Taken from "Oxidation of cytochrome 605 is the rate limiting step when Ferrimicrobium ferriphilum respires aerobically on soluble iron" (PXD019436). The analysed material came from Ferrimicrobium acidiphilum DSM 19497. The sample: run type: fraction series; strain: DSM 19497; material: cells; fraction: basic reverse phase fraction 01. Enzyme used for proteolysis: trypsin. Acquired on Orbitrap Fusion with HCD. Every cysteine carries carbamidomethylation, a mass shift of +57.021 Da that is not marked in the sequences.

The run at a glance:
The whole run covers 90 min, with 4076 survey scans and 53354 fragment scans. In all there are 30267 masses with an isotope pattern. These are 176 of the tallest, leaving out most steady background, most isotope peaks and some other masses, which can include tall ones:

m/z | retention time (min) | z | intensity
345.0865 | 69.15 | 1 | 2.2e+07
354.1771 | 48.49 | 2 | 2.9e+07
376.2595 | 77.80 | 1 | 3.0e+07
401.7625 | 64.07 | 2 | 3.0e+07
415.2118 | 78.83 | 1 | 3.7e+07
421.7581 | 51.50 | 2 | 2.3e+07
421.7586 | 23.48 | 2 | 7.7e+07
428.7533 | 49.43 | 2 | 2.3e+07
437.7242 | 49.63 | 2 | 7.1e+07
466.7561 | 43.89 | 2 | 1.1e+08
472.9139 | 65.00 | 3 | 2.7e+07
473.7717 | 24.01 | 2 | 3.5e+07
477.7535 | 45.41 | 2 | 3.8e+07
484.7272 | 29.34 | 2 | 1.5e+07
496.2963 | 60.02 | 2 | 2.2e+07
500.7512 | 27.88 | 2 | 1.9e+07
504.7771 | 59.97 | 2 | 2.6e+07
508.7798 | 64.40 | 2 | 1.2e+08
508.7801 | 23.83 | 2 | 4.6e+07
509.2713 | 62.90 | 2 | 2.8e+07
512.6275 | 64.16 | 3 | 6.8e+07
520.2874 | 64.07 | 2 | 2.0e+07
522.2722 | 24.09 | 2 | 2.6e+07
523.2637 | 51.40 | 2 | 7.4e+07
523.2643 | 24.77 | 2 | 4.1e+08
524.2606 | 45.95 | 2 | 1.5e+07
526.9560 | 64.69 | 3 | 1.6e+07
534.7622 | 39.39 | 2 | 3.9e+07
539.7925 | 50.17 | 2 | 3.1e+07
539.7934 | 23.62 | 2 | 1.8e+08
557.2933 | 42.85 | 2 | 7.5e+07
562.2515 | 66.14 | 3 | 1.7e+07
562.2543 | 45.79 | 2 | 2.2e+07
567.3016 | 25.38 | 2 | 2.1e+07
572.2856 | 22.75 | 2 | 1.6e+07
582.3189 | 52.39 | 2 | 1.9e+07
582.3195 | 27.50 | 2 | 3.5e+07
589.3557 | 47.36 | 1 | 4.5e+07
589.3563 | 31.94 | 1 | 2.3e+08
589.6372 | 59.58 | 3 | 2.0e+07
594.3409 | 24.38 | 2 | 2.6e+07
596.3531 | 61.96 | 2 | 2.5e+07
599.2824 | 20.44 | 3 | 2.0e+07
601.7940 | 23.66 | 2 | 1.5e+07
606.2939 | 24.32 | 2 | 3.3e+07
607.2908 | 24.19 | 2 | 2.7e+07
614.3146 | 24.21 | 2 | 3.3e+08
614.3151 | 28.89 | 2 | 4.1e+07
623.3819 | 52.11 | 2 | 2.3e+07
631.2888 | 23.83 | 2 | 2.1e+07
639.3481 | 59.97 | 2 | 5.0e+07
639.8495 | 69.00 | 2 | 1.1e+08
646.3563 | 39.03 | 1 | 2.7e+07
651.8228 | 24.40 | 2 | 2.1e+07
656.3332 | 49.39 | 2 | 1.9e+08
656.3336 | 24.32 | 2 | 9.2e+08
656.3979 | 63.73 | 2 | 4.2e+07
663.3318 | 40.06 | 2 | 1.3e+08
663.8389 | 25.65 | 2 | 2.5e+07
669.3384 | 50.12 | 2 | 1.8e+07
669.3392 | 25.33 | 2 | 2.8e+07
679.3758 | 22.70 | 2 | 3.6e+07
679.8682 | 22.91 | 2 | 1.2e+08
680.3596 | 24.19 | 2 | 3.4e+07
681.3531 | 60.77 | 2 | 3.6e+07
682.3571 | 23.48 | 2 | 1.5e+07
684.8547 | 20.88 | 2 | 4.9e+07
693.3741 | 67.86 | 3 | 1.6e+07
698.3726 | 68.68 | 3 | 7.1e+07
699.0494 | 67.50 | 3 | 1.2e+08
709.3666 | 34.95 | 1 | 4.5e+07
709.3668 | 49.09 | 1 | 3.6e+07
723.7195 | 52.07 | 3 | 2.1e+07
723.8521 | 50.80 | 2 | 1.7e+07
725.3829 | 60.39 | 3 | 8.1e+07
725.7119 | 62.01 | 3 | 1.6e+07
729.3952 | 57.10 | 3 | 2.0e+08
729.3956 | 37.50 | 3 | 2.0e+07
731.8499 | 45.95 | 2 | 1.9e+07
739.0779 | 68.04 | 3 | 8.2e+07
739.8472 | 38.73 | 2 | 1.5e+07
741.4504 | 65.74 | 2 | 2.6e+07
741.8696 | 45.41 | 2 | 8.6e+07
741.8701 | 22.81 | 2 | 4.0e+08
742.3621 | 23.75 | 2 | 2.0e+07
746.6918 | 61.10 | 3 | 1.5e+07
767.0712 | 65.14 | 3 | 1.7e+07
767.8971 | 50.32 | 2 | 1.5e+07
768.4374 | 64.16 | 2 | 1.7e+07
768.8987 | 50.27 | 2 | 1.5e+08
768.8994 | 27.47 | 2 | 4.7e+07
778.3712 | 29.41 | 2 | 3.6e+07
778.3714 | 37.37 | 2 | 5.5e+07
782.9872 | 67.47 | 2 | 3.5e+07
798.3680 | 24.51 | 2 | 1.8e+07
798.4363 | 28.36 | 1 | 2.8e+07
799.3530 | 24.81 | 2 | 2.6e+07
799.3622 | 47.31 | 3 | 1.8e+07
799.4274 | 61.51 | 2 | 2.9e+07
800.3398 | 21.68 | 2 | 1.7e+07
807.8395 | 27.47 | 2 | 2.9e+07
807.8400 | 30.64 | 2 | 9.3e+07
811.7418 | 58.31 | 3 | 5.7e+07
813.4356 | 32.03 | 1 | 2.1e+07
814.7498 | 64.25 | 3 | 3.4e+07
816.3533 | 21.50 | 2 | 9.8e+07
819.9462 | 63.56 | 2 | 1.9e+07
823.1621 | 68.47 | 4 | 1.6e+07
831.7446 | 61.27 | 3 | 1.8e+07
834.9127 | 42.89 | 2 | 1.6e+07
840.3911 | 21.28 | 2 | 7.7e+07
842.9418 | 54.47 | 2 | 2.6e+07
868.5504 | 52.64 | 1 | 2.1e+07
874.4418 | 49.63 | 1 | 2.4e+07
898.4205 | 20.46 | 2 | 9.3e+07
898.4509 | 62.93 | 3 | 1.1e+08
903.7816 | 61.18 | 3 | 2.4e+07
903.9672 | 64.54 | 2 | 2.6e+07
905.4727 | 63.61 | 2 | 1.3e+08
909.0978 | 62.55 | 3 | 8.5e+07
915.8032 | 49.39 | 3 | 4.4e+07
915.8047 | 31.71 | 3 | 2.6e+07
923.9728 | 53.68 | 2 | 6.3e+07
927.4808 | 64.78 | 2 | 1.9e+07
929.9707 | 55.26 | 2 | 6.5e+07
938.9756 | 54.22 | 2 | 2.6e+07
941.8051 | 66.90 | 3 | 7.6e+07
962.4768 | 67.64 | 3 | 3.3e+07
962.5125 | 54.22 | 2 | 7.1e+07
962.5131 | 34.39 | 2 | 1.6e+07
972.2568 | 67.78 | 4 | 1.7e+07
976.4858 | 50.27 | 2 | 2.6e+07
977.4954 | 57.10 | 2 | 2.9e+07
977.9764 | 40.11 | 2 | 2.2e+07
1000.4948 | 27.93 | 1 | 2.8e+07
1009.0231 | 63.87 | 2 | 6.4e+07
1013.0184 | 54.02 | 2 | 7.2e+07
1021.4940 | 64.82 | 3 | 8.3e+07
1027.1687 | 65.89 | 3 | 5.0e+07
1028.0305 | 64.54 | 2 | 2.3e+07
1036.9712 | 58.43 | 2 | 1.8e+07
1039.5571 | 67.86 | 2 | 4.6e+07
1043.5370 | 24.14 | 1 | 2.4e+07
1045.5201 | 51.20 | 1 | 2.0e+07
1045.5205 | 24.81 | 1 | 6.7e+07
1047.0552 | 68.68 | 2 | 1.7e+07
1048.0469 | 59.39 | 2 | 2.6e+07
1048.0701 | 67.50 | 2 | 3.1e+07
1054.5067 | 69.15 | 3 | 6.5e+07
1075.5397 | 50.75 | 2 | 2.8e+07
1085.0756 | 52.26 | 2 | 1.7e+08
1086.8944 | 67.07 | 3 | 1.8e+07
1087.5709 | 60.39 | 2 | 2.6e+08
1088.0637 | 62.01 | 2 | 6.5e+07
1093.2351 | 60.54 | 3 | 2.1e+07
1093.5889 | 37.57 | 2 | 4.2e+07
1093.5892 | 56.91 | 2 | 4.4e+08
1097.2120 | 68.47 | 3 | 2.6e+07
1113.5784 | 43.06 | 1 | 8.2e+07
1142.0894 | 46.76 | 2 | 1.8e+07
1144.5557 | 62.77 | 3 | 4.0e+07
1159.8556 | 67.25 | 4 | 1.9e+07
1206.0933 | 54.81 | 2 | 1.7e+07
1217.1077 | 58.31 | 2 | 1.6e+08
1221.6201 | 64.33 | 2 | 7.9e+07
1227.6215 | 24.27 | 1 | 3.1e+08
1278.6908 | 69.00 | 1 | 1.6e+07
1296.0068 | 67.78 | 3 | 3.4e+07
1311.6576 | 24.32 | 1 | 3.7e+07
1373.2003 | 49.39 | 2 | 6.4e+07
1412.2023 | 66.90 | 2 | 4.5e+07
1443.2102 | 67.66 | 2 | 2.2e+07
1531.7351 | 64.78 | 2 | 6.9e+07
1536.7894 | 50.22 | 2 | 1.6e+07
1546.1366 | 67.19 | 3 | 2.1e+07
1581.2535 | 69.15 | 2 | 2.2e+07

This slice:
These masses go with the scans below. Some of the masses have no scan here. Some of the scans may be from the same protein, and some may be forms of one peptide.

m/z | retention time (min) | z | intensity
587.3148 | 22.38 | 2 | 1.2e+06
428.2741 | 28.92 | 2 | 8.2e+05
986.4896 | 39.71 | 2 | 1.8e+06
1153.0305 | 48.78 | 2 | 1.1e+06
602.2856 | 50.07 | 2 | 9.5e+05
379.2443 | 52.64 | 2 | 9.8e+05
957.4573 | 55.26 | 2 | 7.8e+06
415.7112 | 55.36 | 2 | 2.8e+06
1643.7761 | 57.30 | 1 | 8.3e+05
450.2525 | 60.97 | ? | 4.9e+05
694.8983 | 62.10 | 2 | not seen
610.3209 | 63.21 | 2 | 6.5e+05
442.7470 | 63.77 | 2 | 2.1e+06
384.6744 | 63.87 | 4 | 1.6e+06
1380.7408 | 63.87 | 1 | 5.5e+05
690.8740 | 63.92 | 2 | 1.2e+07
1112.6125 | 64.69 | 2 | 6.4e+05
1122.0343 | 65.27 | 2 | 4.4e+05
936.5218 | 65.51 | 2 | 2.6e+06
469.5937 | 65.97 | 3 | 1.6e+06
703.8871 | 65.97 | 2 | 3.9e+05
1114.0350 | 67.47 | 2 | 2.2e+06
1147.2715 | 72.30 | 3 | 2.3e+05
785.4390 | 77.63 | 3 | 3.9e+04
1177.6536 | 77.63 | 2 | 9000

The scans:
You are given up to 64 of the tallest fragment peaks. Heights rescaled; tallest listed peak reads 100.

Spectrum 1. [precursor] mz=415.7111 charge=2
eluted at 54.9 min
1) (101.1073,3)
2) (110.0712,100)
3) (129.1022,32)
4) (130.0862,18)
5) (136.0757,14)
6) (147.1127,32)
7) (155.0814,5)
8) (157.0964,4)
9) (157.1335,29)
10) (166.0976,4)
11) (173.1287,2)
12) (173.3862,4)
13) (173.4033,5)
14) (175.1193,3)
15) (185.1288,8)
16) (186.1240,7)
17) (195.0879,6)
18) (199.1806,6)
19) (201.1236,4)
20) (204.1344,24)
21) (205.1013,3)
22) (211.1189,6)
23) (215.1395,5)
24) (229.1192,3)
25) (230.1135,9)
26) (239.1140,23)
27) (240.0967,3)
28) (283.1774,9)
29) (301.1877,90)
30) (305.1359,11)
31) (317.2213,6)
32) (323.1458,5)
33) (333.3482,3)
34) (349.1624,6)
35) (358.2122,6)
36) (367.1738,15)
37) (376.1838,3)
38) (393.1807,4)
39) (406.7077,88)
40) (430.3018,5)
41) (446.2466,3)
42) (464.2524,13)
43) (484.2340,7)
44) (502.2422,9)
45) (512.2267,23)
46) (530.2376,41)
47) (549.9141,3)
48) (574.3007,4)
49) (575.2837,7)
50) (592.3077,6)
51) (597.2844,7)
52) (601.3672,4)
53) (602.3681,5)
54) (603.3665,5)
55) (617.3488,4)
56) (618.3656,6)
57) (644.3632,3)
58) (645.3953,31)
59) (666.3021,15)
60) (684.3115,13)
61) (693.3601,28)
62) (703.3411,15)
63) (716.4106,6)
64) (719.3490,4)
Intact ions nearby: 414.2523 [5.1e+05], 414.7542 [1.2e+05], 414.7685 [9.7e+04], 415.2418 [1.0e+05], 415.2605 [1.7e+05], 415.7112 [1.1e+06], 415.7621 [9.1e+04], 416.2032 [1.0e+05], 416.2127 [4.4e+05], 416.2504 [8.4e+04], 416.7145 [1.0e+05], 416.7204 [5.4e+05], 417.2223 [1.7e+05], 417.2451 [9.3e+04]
Annotation: y1 = 147.1127, y2 = 204.1344, y3 = 301.1877, y4 = 464.2524, y5 = 592.3077, y6 = 693.3601, b2 = 239.1140, b3 = 367.1738, b4 = 530.2376, b6 = 684.3115, y1-H2O = 129.1022, y1-NH3 = 130.0862, y2-H2O = 186.1240, y3-H2O = 283.1774, y5-NH3 = 575.2837, b3-H2O = 349.1624, b4-H2O = 512.2267, b6-H2O = 666.3021, a2 = 211.1189, a4 = 502.2422, precursor-H2O 2+ = 406.7077, PG internal = 155.0814, TQ internal = 230.1135, TQY internal = 393.1807, K immonium = 101.1073, H immonium = 110.0712, Y immonium = 136.0757
Sequence: HTQYPGK 0.99
Protein: Cytochrome bc1 complex cytochrome b subunit (qcrB, A0A0D8FWC6)

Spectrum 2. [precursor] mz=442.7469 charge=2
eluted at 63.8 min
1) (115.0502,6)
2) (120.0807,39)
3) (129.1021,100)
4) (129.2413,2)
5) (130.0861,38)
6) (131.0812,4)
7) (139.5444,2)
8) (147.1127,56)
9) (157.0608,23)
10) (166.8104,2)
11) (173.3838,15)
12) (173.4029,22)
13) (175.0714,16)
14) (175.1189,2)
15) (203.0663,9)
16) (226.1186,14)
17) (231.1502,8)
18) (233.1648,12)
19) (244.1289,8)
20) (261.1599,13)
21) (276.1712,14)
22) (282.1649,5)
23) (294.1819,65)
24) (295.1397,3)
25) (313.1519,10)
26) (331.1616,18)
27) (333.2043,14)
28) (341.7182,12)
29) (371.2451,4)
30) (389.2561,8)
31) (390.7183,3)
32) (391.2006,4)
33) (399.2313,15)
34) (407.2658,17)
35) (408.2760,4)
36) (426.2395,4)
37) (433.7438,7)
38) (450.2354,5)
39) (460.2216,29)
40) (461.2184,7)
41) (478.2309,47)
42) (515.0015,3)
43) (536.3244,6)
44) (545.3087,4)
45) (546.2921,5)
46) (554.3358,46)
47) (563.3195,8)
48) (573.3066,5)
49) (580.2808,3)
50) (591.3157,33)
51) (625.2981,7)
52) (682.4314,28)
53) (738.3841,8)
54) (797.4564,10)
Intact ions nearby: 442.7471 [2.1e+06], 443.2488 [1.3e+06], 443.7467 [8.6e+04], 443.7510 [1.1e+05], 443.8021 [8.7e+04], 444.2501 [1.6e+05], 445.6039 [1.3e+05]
Annotation: y1 = 147.1127, y2 = 294.1819, y3 = 407.2658, y4 = 554.3358, y5 = 682.4314, y5 2+ = 341.7182, y6 = 797.4564, y6 2+ = 399.2313, b2 = 203.0663, b3 = 331.1616, b4 = 478.2309, b5 = 591.3157, b6 = 738.3841, y1-H2O = 129.1021, y1-NH3 = 130.0861, y2-H2O = 276.1712, y3-H2O = 389.2561, y4-H2O = 536.3244, y5-NH3 2+ = 333.2043, y6-NH3 2+ = 390.7183, b3-H2O = 313.1519, b4-H2O = 460.2216, b5-H2O = 573.3066, a2 = 175.0714, a4 = 450.2354, a5 = 563.3195, precursor-H2O 2+ = 433.7438, FI-CO internal = 233.1648, DK internal = 244.1289, FI internal = 261.1599, DKF internal = 391.2006, F immonium = 120.0807
Sequence: SDKFIFK 0.99
Protein: NADH-quinone oxidoreductase subunit H (nqo8, A0A0D8FWK4)

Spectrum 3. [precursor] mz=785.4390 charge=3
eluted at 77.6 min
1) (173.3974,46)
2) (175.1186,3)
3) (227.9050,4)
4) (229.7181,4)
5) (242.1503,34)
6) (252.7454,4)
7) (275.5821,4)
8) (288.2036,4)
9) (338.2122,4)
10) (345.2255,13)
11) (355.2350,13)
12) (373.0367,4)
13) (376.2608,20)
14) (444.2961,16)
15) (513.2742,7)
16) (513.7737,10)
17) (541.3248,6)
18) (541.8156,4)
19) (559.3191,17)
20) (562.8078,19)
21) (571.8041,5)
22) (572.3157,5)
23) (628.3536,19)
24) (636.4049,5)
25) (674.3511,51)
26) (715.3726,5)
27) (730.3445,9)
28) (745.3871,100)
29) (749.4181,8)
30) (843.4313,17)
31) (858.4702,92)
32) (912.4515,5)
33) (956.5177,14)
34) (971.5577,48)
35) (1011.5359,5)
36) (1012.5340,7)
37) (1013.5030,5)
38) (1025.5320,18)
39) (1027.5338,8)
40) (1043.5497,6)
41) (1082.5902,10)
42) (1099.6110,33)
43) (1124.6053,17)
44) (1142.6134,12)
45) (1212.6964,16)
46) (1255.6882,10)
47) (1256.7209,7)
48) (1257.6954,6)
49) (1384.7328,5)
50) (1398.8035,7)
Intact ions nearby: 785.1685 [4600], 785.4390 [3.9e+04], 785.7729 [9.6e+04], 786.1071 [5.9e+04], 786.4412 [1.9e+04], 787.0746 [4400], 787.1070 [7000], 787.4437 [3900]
Annotation: y1 = 175.1186, y2 = 288.2036, y3 = 345.2255, y4 = 444.2961, y5 = 559.3191, y6 = 674.3511, y7 = 745.3871, y8 = 858.4702, y9 = 971.5577, y10 = 1099.6110, y11 = 1212.6964, y13 = 1398.8035, b2 = 242.1503, b3 = 355.2350, b6 = 730.3445, b7 = 843.4313, b8 = 956.5177, b9 = 1043.5497, b10 = 1142.6134, b11 = 1255.6882, y10-NH3 = 1082.5902, b3-NH3 = 338.2122, b9-H2O = 1025.5320, b10-H2O = 1124.6053
Sequence: LQLMDELLSVLQLLADDVGLR 0.99
Protein: ATP synthase subunit delta (atpD2, A0A0D8FWA4)

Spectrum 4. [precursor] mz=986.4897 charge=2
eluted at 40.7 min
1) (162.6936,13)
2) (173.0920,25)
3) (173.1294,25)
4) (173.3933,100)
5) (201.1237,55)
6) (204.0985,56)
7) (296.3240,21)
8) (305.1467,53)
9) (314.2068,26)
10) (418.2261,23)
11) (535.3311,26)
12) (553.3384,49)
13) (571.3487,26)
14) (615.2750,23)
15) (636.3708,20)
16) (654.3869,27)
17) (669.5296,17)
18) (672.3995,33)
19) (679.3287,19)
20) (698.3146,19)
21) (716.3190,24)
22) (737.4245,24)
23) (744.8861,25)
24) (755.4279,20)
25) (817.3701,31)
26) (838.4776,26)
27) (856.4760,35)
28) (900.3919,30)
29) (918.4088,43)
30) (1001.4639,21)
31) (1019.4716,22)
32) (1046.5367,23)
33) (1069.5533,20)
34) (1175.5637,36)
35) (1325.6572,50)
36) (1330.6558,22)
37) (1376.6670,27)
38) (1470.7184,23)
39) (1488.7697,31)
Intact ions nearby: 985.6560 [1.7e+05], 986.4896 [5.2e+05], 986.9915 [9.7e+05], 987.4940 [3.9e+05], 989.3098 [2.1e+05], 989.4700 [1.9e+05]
Annotation: nothing assigned
Sequence: no confident match

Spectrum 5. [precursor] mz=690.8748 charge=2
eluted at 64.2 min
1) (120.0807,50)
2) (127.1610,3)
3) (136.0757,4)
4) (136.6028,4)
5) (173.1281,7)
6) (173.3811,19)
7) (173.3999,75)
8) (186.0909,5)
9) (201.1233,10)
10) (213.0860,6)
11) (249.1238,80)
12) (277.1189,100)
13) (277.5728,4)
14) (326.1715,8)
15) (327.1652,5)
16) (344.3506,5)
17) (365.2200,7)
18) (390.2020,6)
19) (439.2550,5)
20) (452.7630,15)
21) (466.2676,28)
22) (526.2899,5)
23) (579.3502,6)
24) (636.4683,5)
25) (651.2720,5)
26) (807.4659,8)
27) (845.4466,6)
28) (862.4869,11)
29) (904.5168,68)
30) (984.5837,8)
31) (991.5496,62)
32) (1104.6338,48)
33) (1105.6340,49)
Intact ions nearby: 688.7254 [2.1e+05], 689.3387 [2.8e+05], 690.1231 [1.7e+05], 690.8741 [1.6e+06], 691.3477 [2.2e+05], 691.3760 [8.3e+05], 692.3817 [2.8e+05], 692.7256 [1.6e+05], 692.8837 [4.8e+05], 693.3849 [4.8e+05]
Annotation: y3 = 365.2200, y4 = 466.2676, y5 = 579.3502, y7 = 807.4659, y8 = 904.5168, y8 2+ = 452.7630, y9 = 991.5496, y10 = 1104.6338, b2 = 277.1189, b3 = 390.2020, y2-NH3 = 201.1233, a2 = 249.1238, PD internal = 213.0860, PDL internal = 326.1715, PDLI internal = 439.2550, F immonium = 120.0807, y10 isotope = 1105.6340
Sequence: FEISPDLITFAK 0.99
Protein: L-lysine--8-amino-7-oxononanoate transaminase (bioK2, A0A0D8FS89)

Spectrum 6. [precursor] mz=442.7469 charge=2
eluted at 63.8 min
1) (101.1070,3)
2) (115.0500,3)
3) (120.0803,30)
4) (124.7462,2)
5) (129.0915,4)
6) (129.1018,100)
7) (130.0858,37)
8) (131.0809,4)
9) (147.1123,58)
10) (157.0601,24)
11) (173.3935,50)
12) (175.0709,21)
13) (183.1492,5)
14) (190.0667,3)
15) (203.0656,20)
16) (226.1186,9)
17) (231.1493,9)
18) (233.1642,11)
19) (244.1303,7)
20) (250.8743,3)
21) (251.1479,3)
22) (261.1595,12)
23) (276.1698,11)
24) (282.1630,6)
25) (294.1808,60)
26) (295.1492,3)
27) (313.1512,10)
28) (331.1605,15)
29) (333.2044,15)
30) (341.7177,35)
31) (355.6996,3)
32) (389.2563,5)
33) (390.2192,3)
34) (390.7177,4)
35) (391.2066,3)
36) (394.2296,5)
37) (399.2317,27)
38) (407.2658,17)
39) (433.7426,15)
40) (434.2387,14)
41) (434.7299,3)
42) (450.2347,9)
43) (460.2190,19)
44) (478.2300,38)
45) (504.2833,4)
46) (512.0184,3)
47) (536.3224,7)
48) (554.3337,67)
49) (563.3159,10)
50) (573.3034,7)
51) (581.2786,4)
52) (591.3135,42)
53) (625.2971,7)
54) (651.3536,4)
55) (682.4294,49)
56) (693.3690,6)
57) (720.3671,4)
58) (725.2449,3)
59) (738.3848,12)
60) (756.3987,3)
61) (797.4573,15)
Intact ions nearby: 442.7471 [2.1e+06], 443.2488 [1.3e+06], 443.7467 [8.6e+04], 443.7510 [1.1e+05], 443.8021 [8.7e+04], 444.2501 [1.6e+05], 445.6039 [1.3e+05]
Same precursor as scan 2 and at about the same time. Shared peaks include that scan's y1, y2, y3, y4, y5, y5 2+, y6 and y6 2+.
Annotation: y1 = 147.1123, y2 = 294.1808, y3 = 407.2658, y4 = 554.3337, y5 = 682.4294, y5 2+ = 341.7177, y6 = 797.4573, y6 2+ = 399.2317, b2 = 203.0656, b3 = 331.1605, b4 = 478.2300, b5 = 591.3135, b6 = 738.3848, y1-H2O = 129.1018, y1-NH3 = 130.0858, y2-H2O = 276.1698, y3-H2O = 389.2563, y4-H2O = 536.3224, y5-NH3 2+ = 333.2044, y6-NH3 2+ = 390.7177, b3-H2O = 313.1512, b4-H2O = 460.2190, b5-H2O = 573.3034, b6-H2O = 720.3671, a2 = 175.0709, a4 = 450.2347, a5 = 563.3159, precursor-H2O 2+ = 433.7426, precursor-NH3 2+ = 434.2387, FI-CO internal = 233.1642, DK internal = 244.1303, FI internal = 261.1595, DKFI internal = 504.2833, K immonium = 101.1070, F immonium = 120.0803
Sequence: SDKFIFK 0.99
Protein: NADH-quinone oxidoreductase subunit H (nqo8, A0A0D8FWK4)

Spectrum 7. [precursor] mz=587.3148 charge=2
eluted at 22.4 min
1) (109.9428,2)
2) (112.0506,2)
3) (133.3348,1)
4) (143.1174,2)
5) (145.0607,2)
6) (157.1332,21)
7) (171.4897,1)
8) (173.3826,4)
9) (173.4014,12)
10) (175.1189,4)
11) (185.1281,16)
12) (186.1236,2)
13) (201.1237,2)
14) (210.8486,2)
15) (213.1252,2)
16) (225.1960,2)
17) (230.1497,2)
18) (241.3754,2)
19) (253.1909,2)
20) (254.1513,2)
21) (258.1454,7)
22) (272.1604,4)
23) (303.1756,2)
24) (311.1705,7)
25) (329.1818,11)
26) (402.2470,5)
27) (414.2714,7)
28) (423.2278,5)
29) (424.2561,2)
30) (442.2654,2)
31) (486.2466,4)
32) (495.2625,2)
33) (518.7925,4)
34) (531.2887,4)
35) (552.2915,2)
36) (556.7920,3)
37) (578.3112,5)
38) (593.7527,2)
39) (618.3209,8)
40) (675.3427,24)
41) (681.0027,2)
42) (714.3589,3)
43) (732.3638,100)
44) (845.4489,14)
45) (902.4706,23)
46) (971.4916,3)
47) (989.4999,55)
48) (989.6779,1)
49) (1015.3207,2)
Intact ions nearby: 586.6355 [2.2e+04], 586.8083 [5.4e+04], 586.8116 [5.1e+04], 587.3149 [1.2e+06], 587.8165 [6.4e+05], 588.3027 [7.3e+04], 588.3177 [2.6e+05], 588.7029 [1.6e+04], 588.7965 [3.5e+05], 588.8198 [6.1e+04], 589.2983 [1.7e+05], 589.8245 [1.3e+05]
Annotation: y1 = 175.1189, y2 = 303.1756, y3 = 402.2470, y4 = 531.2887, y5 = 618.3209, y6 = 675.3427, y7 = 732.3638, y8 = 845.4489, y8 2+ = 423.2278, y9 = 902.4706, y10 = 989.4999, b2 = 185.1281, b3 = 272.1604, b4 = 329.1818, b5 = 442.2654, y7-H2O = 714.3589, y10-H2O = 971.4916, y10-H2O 2+ = 486.2466, b3-H2O = 254.1513, b4-H2O = 311.1705, b5-H2O = 424.2561, a2 = 157.1332, a5 = 414.2714, precursor-H2O 2+ = 578.3112, SG internal = 145.0607, LS internal = 201.1237, LSG internal = 258.1454
Sequence: ALSGLGGSEVQR 0.99
Protein: ATP synthase subunit delta (atpD2, A0A0D8FWA4)

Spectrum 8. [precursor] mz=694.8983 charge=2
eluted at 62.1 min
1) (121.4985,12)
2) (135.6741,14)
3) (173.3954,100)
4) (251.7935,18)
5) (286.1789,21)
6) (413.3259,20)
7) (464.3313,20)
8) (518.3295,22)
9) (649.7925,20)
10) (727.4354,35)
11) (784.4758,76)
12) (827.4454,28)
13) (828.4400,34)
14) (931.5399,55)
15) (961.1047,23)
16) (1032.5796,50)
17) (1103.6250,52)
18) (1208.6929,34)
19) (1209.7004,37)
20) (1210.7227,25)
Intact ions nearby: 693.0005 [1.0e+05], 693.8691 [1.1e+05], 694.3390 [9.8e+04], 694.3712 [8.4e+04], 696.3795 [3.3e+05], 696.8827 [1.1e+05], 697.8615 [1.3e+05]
Annotation: y7 = 727.4354, y8 = 784.4758, y9 = 931.5399, y10 = 1032.5796, y11 = 1103.6250, b3 = 286.1789, b9-H2O = 828.4400
Sequence: TAIATFGPSLAAIR 0.90
Protein: Nicotinate phosphoribosyltransferase (pncB1, A0A0D8FYM0)

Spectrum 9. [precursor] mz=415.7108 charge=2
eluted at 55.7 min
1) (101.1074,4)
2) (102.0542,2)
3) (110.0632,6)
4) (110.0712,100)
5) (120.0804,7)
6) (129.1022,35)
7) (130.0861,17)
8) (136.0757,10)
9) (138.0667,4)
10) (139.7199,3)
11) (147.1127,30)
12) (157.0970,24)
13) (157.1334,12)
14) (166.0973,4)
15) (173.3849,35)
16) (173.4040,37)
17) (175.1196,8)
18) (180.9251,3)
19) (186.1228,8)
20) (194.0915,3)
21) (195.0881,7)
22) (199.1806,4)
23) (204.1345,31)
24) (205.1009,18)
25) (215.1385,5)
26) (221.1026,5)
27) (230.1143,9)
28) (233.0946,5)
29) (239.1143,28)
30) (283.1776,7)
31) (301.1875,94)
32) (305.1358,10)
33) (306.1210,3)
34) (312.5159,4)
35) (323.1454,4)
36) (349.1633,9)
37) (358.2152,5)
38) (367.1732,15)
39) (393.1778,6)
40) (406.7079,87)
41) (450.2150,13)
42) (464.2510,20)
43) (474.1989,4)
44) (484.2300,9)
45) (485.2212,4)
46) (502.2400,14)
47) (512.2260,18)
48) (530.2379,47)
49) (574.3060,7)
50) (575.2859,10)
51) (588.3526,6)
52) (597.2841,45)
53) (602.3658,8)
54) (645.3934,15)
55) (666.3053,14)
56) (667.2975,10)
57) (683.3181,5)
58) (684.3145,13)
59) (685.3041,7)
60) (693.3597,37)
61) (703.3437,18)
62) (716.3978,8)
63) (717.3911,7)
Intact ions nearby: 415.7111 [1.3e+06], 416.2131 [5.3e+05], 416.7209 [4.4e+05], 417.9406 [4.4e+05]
The same precursor as scan 1. Recurring here: scan 1's b3, b4, b6, y1, y2, y3, y4 and y6.
Annotation: y1 = 147.1127, y2 = 204.1345, y3 = 301.1875, y4 = 464.2510, y6 = 693.3597, b2 = 239.1143, b3 = 367.1732, b4 = 530.2379, b6 = 684.3145, y1-H2O = 129.1022, y1-NH3 = 130.0861, y2-H2O = 186.1228, y3-H2O = 283.1776, y5-NH3 = 575.2859, b2-H2O = 221.1026, b3-H2O = 349.1633, b4-H2O = 512.2260, b6-H2O = 666.3053, a4 = 502.2400, precursor-H2O 2+ = 406.7079, TQ internal = 230.1143, TQY internal = 393.1778, K immonium = 101.1074, H immonium = 110.0712, Y immonium = 136.0757
Sequence: HTQYPGK 0.99
Protein: Cytochrome bc1 complex cytochrome b subunit (qcrB, A0A0D8FWC6)

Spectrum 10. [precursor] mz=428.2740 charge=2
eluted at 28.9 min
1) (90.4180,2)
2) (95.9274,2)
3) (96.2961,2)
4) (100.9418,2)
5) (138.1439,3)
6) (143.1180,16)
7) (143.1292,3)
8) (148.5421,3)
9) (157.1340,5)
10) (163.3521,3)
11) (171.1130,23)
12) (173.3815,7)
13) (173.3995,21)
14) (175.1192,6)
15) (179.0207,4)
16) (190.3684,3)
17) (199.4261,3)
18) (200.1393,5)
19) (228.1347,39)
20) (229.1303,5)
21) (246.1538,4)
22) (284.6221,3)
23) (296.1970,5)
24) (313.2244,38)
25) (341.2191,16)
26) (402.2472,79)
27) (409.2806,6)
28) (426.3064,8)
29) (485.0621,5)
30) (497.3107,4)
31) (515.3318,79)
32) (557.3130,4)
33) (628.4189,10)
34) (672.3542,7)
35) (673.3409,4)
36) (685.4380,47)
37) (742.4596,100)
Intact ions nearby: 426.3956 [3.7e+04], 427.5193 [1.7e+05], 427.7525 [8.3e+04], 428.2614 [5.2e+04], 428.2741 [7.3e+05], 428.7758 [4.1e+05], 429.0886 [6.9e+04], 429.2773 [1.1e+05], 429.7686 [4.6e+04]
Annotation: y1 = 175.1192, y2 = 246.1538, y4 = 402.2472, y5 = 515.3318, y6 = 628.4189, y7 = 685.4380, y8 = 742.4596, b2 = 171.1130, b3 = 228.1347, b4 = 341.2191, y2-NH3 = 229.1303, a2 = 143.1180, a3 = 200.1393, a4 = 313.2244
Sequence: LGGLLGVAR 0.99
Protein: Probable cytosol aminopeptidase (pepA, A0A0D8FY16)

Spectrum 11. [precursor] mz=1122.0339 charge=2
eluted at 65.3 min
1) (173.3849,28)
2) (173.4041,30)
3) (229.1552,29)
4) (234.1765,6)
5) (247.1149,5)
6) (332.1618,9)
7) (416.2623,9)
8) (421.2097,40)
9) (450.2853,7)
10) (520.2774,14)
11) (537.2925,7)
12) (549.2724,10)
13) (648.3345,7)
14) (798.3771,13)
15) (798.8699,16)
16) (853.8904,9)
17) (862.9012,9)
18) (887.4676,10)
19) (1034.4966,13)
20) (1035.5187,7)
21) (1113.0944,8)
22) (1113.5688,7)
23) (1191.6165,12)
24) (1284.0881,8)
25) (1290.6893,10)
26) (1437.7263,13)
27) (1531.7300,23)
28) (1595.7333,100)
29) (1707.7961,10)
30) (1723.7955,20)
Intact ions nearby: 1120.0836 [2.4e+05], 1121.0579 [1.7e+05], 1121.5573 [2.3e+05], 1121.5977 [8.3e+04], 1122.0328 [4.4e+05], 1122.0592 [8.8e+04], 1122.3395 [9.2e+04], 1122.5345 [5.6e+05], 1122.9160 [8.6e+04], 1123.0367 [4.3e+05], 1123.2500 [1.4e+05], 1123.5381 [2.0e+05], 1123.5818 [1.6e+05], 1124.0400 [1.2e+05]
Annotation: y4 = 416.2623, y8 = 887.4676, y13 = 1595.7333, y13 2+ = 798.3771, y14 = 1723.7955, b4 = 421.2097, b5 = 520.2774, b6 = 648.3345, y13-CH4SO = 1531.7300, y14-NH3 2+ = 853.8904, b3-H2O = 332.1618
Sequence: VSYAVQPDWYM[Oxidation]GWLDGALR 0.90
Protein: Cytochrome bc1 complex cytochrome b subunit (qcrB, A0A0D8FWC6)

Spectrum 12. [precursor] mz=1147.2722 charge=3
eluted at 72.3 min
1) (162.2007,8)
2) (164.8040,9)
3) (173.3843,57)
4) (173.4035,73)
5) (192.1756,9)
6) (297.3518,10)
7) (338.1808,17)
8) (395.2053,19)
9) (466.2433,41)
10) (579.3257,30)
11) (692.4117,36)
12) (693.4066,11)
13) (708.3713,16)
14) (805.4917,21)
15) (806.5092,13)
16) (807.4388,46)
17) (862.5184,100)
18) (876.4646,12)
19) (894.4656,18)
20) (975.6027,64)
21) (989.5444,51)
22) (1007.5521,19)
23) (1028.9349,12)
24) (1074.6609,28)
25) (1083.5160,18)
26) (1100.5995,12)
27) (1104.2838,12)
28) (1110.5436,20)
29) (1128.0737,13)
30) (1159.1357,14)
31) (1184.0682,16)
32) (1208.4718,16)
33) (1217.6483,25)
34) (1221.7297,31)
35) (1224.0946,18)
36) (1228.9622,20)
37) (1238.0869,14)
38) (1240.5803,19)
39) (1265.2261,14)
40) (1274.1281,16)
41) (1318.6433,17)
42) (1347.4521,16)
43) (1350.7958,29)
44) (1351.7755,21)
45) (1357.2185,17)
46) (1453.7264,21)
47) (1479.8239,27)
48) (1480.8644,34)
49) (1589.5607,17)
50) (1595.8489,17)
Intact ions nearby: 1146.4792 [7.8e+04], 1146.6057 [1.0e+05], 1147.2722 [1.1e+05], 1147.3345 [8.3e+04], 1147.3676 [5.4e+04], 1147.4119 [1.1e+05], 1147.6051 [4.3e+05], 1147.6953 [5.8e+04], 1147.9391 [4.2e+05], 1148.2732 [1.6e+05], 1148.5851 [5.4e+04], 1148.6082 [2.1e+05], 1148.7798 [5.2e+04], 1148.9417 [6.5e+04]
Annotation: y2 = 338.1808, y3 = 395.2053, y4 = 466.2433, y5 = 579.3257, y6 = 692.4117, y7 = 805.4917, y8 = 862.5184, y9 = 975.6027, y10 = 1074.6609, y11 = 1221.7297, y12 = 1350.7958, y13 = 1479.8239, b7 = 708.3713, b8 = 807.4388, b9 = 894.4656, b10 = 1007.5521, b9-H2O = 876.4646, b10-H2O = 989.5444, b22-H2O 2+ = 1224.0946
Sequence: AHLSEVAVSLPELDEEQLEEFVIGLLLAGYR 0.99
Protein: Probable cytosol aminopeptidase (pepA, A0A0D8FY16)

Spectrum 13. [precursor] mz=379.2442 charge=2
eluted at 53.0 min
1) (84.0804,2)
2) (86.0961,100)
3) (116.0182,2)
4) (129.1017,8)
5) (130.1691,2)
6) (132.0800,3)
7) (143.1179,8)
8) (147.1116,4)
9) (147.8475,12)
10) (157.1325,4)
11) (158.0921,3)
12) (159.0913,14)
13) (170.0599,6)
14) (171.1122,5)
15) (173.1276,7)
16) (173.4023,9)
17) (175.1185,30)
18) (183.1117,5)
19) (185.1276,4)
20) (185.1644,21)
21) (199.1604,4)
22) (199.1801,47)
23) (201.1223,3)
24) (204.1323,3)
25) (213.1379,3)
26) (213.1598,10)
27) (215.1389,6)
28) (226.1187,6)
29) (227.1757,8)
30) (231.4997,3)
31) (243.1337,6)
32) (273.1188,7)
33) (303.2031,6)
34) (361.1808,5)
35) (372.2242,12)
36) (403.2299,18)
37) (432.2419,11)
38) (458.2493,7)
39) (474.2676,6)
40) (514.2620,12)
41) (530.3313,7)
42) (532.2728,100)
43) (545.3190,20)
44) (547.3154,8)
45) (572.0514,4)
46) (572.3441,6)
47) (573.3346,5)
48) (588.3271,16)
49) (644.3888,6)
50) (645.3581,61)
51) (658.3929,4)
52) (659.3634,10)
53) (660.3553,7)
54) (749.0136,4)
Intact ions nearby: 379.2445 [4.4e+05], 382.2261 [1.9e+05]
Annotation: y1 = 147.1116, y2 = 204.1323, y3 = 303.2031, y4 = 432.2419, y5 = 545.3190, y6 = 644.3888, b2 = 213.1598, y1-H2O = 129.1017, a2 = 185.1644, K-NH3 immonium = 84.0804, L/I immonium = 86.0961
Sequence: IVLEVGK 0.90
Protein: Sortase family protein (FEAC_29100, A0A0D8FPY8)

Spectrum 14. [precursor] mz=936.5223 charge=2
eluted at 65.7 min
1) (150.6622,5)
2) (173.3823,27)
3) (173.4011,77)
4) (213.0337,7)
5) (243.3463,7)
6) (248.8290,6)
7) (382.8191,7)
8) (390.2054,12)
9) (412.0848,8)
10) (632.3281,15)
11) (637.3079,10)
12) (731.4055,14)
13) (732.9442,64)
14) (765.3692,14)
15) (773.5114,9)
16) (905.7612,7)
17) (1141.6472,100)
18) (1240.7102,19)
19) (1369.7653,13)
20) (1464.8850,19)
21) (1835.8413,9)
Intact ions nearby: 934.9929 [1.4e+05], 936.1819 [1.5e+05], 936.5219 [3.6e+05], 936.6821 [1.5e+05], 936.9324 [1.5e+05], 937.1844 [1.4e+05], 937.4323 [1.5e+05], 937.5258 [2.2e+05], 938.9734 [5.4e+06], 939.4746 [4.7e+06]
Annotation: y11 = 1141.6472, y12 = 1240.7102, y13 = 1369.7653, b3 = 390.2054, b5 = 632.3281, b6 = 731.4055
Sequence: LFELEVPEIASGVVEIK 0.90
Protein: Transcription termination/antitermination protein NusA (nusA, A0A0D8FWS4)

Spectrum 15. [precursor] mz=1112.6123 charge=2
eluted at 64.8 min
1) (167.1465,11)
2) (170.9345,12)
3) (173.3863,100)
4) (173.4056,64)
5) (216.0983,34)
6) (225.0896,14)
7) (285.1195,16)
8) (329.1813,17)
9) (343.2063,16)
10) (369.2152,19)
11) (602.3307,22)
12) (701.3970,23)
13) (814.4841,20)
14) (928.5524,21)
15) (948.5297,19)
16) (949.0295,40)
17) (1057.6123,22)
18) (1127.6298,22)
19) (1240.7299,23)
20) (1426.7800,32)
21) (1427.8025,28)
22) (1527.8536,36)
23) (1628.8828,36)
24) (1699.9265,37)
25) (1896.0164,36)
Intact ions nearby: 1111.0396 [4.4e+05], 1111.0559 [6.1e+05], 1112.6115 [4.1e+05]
Annotation: y3 = 343.2063, y6 = 602.3307, y7 = 701.3970, y8 = 814.4841, y11 = 1127.6298, y12 = 1240.7299, y14 = 1426.7800, y15 = 1527.8536, y16 = 1628.8828, y17 = 1699.9265, y19 = 1896.0164, y19 2+ = 948.5297, b2 = 216.0983, b3 = 329.1813, PVAT internal = 369.2152, y19 2+ isotope = 949.0295
Sequence: SQLPVATTGELAEIIVSATPAR 0.99
Protein: Ribosomal RNA small subunit methyltransferase H (rsmH, A0A0D8FU39)

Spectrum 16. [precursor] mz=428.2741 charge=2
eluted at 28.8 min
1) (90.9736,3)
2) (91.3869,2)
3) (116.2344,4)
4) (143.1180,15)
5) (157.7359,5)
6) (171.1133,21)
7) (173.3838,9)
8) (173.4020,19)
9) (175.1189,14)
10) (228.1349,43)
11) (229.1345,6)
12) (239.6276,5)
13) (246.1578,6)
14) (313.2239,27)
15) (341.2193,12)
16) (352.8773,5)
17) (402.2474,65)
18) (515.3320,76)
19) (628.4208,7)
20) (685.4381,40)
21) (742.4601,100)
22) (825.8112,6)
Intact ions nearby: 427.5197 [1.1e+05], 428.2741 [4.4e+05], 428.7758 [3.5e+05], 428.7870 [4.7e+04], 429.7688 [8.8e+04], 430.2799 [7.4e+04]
Same precursor as scan 10 and at about the same time. The peaks in common include scan 10's b4, y1, y2, y4, y5, y6, y7 and y8.
Annotation: y1 = 175.1189, y2 = 246.1578, y4 = 402.2474, y5 = 515.3320, y6 = 628.4208, y7 = 685.4381, y8 = 742.4601, b2 = 171.1133, b3 = 228.1349, b4 = 341.2193, a2 = 143.1180, a4 = 313.2239
Sequence: LGGLLGVAR 0.99
Protein: Probable cytosol aminopeptidase (pepA, A0A0D8FY16)

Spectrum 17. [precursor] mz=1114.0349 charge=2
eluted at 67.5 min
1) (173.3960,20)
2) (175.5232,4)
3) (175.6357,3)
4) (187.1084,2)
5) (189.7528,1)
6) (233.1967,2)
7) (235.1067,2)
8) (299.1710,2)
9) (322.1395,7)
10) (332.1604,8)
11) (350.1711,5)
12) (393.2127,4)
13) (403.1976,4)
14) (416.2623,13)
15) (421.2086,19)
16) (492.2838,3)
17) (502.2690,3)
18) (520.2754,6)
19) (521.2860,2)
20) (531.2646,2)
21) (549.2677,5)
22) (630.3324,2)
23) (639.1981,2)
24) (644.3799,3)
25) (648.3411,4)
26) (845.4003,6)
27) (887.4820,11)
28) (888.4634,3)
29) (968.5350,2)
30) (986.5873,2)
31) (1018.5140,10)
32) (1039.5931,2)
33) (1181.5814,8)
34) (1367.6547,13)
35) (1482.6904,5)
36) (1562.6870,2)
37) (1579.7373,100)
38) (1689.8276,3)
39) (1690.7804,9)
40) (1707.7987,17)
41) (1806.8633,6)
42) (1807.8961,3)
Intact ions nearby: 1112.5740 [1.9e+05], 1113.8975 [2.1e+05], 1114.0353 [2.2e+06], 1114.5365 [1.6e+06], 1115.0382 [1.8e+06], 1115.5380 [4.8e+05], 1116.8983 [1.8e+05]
Relative to scan 11, the neutral mass is about 16.00 Da lighter. Recurring here: that scan's b4, b5, b6, y4 and y8. Moved by the same mass: scan 11's y13 to 1579.7373, y14 to 1707.7987.
Annotation: y4 = 416.2623, y6 = 644.3799, y8 = 887.4820, y9 = 1018.5140, y10 = 1181.5814, y11 = 1367.6547, y12 = 1482.6904, y13 = 1579.7373, y14 = 1707.7987, y15 = 1806.8633, b2 = 187.1084, b3 = 350.1711, b4 = 421.2086, b5 = 520.2754, b6 = 648.3411, y14-NH3 = 1690.7804, y14-H2O 2+ = 845.4003, b3-H2O = 332.1604, b4-H2O = 403.1976, b5-H2O = 502.2690, b6-H2O = 630.3324, a4 = 393.2127, a5 = 492.2838, YA internal = 235.1067, AVQ internal = 299.1710, SYA internal = 322.1395
Sequence: VSYAVQPDWYMGWLDGALR 0.99
Protein: Cytochrome bc1 complex cytochrome b subunit (qcrB, A0A0D8FWC6)

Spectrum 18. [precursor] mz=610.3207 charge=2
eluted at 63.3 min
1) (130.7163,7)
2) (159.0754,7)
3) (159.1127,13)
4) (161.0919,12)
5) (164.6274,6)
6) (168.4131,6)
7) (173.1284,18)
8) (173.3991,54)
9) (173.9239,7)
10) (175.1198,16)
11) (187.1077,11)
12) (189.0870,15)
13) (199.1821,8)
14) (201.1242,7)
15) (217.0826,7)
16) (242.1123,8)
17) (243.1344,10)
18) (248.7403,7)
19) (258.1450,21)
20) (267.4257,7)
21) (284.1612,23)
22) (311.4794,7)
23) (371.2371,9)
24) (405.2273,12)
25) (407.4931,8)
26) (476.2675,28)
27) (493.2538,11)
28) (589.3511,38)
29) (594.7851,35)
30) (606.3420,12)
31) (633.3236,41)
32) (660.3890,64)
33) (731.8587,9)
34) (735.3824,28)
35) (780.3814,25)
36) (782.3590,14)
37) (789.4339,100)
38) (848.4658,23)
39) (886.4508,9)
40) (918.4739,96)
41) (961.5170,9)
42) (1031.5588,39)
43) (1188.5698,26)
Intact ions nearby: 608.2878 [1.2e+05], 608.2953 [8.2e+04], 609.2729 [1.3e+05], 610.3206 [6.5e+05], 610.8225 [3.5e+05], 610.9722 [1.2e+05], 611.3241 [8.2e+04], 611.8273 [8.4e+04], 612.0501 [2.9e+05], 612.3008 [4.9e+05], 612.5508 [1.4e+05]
Annotation: y1 = 175.1198, y3 = 405.2273, y4 = 476.2675, y5 = 589.3511, y6 = 660.3890, y7 = 789.4339, y8 = 918.4739, y9 = 1031.5588, b2 = 189.0870, b3-H2O = 284.1612, a2 = 161.0919, SL-CO internal = 173.1284, SL internal = 201.1242, LE internal = 243.1344
Sequence: TSLEEALAMVR 0.99
Protein: Citramalate synthase (leuA2, A0A0D8FW24)

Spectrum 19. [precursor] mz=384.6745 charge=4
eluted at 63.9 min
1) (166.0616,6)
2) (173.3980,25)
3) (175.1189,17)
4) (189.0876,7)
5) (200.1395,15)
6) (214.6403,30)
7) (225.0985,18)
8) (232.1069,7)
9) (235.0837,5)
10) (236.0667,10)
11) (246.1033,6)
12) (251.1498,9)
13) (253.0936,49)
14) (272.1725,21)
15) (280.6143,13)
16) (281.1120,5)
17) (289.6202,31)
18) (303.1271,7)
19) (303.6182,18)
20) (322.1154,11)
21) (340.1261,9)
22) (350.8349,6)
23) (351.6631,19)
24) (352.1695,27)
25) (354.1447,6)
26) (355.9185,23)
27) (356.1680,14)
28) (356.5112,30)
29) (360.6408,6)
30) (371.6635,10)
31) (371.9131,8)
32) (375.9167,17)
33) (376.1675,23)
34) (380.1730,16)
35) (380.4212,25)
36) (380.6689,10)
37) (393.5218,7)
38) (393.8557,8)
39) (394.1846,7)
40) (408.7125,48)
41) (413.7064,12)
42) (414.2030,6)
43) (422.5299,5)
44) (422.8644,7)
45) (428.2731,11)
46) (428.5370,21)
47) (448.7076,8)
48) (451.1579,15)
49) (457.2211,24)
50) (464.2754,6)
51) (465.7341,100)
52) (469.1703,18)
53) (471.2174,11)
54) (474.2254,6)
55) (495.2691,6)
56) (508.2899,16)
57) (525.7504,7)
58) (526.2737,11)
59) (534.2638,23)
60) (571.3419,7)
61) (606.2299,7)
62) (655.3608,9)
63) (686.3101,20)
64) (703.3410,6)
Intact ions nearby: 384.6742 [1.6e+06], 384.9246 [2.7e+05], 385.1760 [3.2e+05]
Annotation: y1 = 175.1189, y2 = 272.1725, y3 = 428.2731, y3 2+ = 214.6403, y5 = 703.3410, y5 2+ = 352.1695, y6 2+ = 408.7125, y7 2+ = 465.7341, y8 2+ = 534.2638, y8 3+ = 356.5112, y10 3+ = 428.5370, y11 3+ = 474.2254, y11 4+ = 355.9185, b2 = 253.0936, b3 = 340.1261, b4 = 469.1703, b5 = 606.2299, b5 2+ = 303.6182, b6 2+ = 360.6408, y4-NH3 = 526.2737, y5-NH3 = 686.3101, y7-NH3 2+ = 457.2211, y8-NH3 2+ = 525.7504, b3-H2O = 322.1154, b4-H2O = 451.1579, a2 = 225.0985, precursor-H2O 4+ = 380.1730, precursor-NH3 4+ = 380.4212, HSE internal = 354.1447, y11 4+ isotope = 356.1680, precursor-NH3 4+ isotope = 380.6689
Sequence: DHSEHNICDRPR 0.99
Protein: Cytochrome bc1 complex cytochrome b subunit (qcrB, A0A0D8FWC6)

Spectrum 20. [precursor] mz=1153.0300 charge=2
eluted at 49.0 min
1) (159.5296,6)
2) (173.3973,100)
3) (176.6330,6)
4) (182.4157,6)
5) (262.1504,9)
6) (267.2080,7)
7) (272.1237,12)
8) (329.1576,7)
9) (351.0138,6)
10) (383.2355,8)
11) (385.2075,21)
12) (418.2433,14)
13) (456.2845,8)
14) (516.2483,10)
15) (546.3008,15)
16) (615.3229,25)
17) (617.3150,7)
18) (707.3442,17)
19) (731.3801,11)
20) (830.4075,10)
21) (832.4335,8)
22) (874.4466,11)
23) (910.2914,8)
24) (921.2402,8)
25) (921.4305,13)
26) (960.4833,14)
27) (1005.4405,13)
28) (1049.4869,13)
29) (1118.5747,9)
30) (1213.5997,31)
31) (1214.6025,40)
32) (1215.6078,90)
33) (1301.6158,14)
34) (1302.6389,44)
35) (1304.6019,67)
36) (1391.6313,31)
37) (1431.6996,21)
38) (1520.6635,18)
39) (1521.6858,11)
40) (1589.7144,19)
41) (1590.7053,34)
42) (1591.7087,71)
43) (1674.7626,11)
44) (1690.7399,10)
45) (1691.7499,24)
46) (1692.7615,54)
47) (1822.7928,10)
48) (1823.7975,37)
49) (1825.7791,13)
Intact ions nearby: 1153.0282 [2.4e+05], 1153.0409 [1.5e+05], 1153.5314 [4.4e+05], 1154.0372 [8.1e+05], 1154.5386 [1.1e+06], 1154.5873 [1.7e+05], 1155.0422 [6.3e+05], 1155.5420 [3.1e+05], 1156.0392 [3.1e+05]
Annotation: nothing assigned
Sequence: unidentified

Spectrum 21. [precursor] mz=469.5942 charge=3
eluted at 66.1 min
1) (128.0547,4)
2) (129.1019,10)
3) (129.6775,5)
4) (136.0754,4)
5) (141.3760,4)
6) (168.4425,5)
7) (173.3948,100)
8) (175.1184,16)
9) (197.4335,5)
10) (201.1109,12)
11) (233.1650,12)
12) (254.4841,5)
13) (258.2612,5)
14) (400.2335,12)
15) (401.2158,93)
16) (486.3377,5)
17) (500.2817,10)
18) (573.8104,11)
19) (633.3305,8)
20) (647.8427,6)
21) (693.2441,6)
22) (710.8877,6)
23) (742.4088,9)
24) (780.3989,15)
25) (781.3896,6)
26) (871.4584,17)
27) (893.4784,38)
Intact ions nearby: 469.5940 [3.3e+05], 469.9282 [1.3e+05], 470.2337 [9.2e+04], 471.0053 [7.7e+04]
Annotation: y1 = 175.1184, y3 = 401.2158, y3 2+ = 201.1109, y6 = 742.4088, y7 = 871.4584, y8 2+ = 500.2817, y9 2+ = 573.8104, b6 = 780.3989, b7 = 893.4784, a2 = 233.1650
Sequence: LFFKEDLIPER 0.99
Protein: NADH-quinone oxidoreductase subunit H (nqo8, A0A0D8FWK4)

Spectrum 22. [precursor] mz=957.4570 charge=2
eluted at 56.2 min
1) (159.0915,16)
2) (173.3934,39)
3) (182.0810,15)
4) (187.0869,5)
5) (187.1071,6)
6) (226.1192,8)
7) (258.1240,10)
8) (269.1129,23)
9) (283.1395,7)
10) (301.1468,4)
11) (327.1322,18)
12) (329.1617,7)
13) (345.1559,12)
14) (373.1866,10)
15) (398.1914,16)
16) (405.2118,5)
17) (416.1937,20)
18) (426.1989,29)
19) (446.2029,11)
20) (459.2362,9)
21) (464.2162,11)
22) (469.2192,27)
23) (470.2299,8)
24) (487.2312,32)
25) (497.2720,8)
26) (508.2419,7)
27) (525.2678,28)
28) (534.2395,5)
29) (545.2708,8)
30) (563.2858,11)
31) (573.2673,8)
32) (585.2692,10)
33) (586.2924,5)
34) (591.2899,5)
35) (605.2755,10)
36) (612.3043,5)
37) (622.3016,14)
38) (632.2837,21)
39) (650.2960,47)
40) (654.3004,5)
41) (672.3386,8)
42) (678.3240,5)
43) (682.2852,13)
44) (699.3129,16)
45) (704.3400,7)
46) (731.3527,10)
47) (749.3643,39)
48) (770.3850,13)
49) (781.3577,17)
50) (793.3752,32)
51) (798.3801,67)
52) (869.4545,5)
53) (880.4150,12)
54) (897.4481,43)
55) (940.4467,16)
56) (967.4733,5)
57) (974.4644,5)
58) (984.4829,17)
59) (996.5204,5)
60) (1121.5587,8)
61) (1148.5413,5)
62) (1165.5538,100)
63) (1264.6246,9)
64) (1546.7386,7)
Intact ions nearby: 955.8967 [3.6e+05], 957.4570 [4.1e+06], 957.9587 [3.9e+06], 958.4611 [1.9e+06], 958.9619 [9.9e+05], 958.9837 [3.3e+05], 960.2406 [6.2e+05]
Annotation: nothing assigned
Sequence: not identified

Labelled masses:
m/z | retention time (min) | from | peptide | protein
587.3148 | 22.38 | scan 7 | ALSGLGGSEVQR | atpD2
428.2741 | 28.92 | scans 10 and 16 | LGGLLGVAR | pepA
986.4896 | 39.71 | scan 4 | no label | -
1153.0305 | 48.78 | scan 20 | no label | -
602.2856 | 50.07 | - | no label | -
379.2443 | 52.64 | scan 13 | IVLEVGK | Sortase family protein (A0A0D8FPY8)
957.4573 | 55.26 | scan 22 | no label | -
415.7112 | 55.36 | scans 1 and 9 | HTQYPGK | qcrB
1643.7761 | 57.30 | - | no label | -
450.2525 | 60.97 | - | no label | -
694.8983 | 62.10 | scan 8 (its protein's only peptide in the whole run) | TAIATFGPSLAAIR | pncB1 (rests on one peptide)
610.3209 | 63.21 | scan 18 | TSLEEALAMVR | leuA2
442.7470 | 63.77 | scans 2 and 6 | SDKFIFK | nqo8
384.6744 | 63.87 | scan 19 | DHSEHNICDRPR | qcrB
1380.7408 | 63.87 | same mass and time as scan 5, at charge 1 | FEISPDLITFAK | bioK2
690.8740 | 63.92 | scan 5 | FEISPDLITFAK | bioK2
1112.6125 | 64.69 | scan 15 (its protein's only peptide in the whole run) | SQLPVATTGELAEIIVSATPAR | rsmH (rests on one peptide)
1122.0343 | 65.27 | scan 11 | VSYAVQPDWYM[Oxidation]GWLDGALR | qcrB
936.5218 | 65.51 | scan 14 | LFELEVPEIASGVVEIK | nusA
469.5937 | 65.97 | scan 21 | LFFKEDLIPER | nqo8
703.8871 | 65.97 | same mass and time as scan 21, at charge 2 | LFFKEDLIPER | nqo8
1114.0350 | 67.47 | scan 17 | VSYAVQPDWYMGWLDGALR | qcrB
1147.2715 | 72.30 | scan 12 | AHLSEVAVSLPELDEEQLEEFVIGLLLAGYR | pepA
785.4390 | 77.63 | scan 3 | LQLMDELLSVLQLLADDVGLR | atpD2
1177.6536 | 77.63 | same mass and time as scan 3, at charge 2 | LQLMDELLSVLQLLADDVGLR | atpD2

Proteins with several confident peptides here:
- Scans 1, 9, 11, 17 and 19: 3 peptides of Cytochrome bc1 complex cytochrome b subunit (qcrB, A0A0D8FWC6). These scans cover residues 233-239, 293-311 and 360-371 of its 521 residues.
- Scans 2, 6 and 21: 2 peptides of NADH-quinone oxidoreductase subunit H (nqo8, A0A0D8FWK4). These scans cover residues 72-89 of its 405 residues.
- Scans 3 and 7: 2 peptides of ATP synthase subunit delta (atpD2, A0A0D8FWA4). These scans cover residues 134-154 and 156-167 of its 288 residues.
- Scans 10, 12 and 16: 2 peptides of Probable cytosol aminopeptidase (pepA, A0A0D8FY16). These scans cover residues 69-99 and 186-194 of its 454 residues.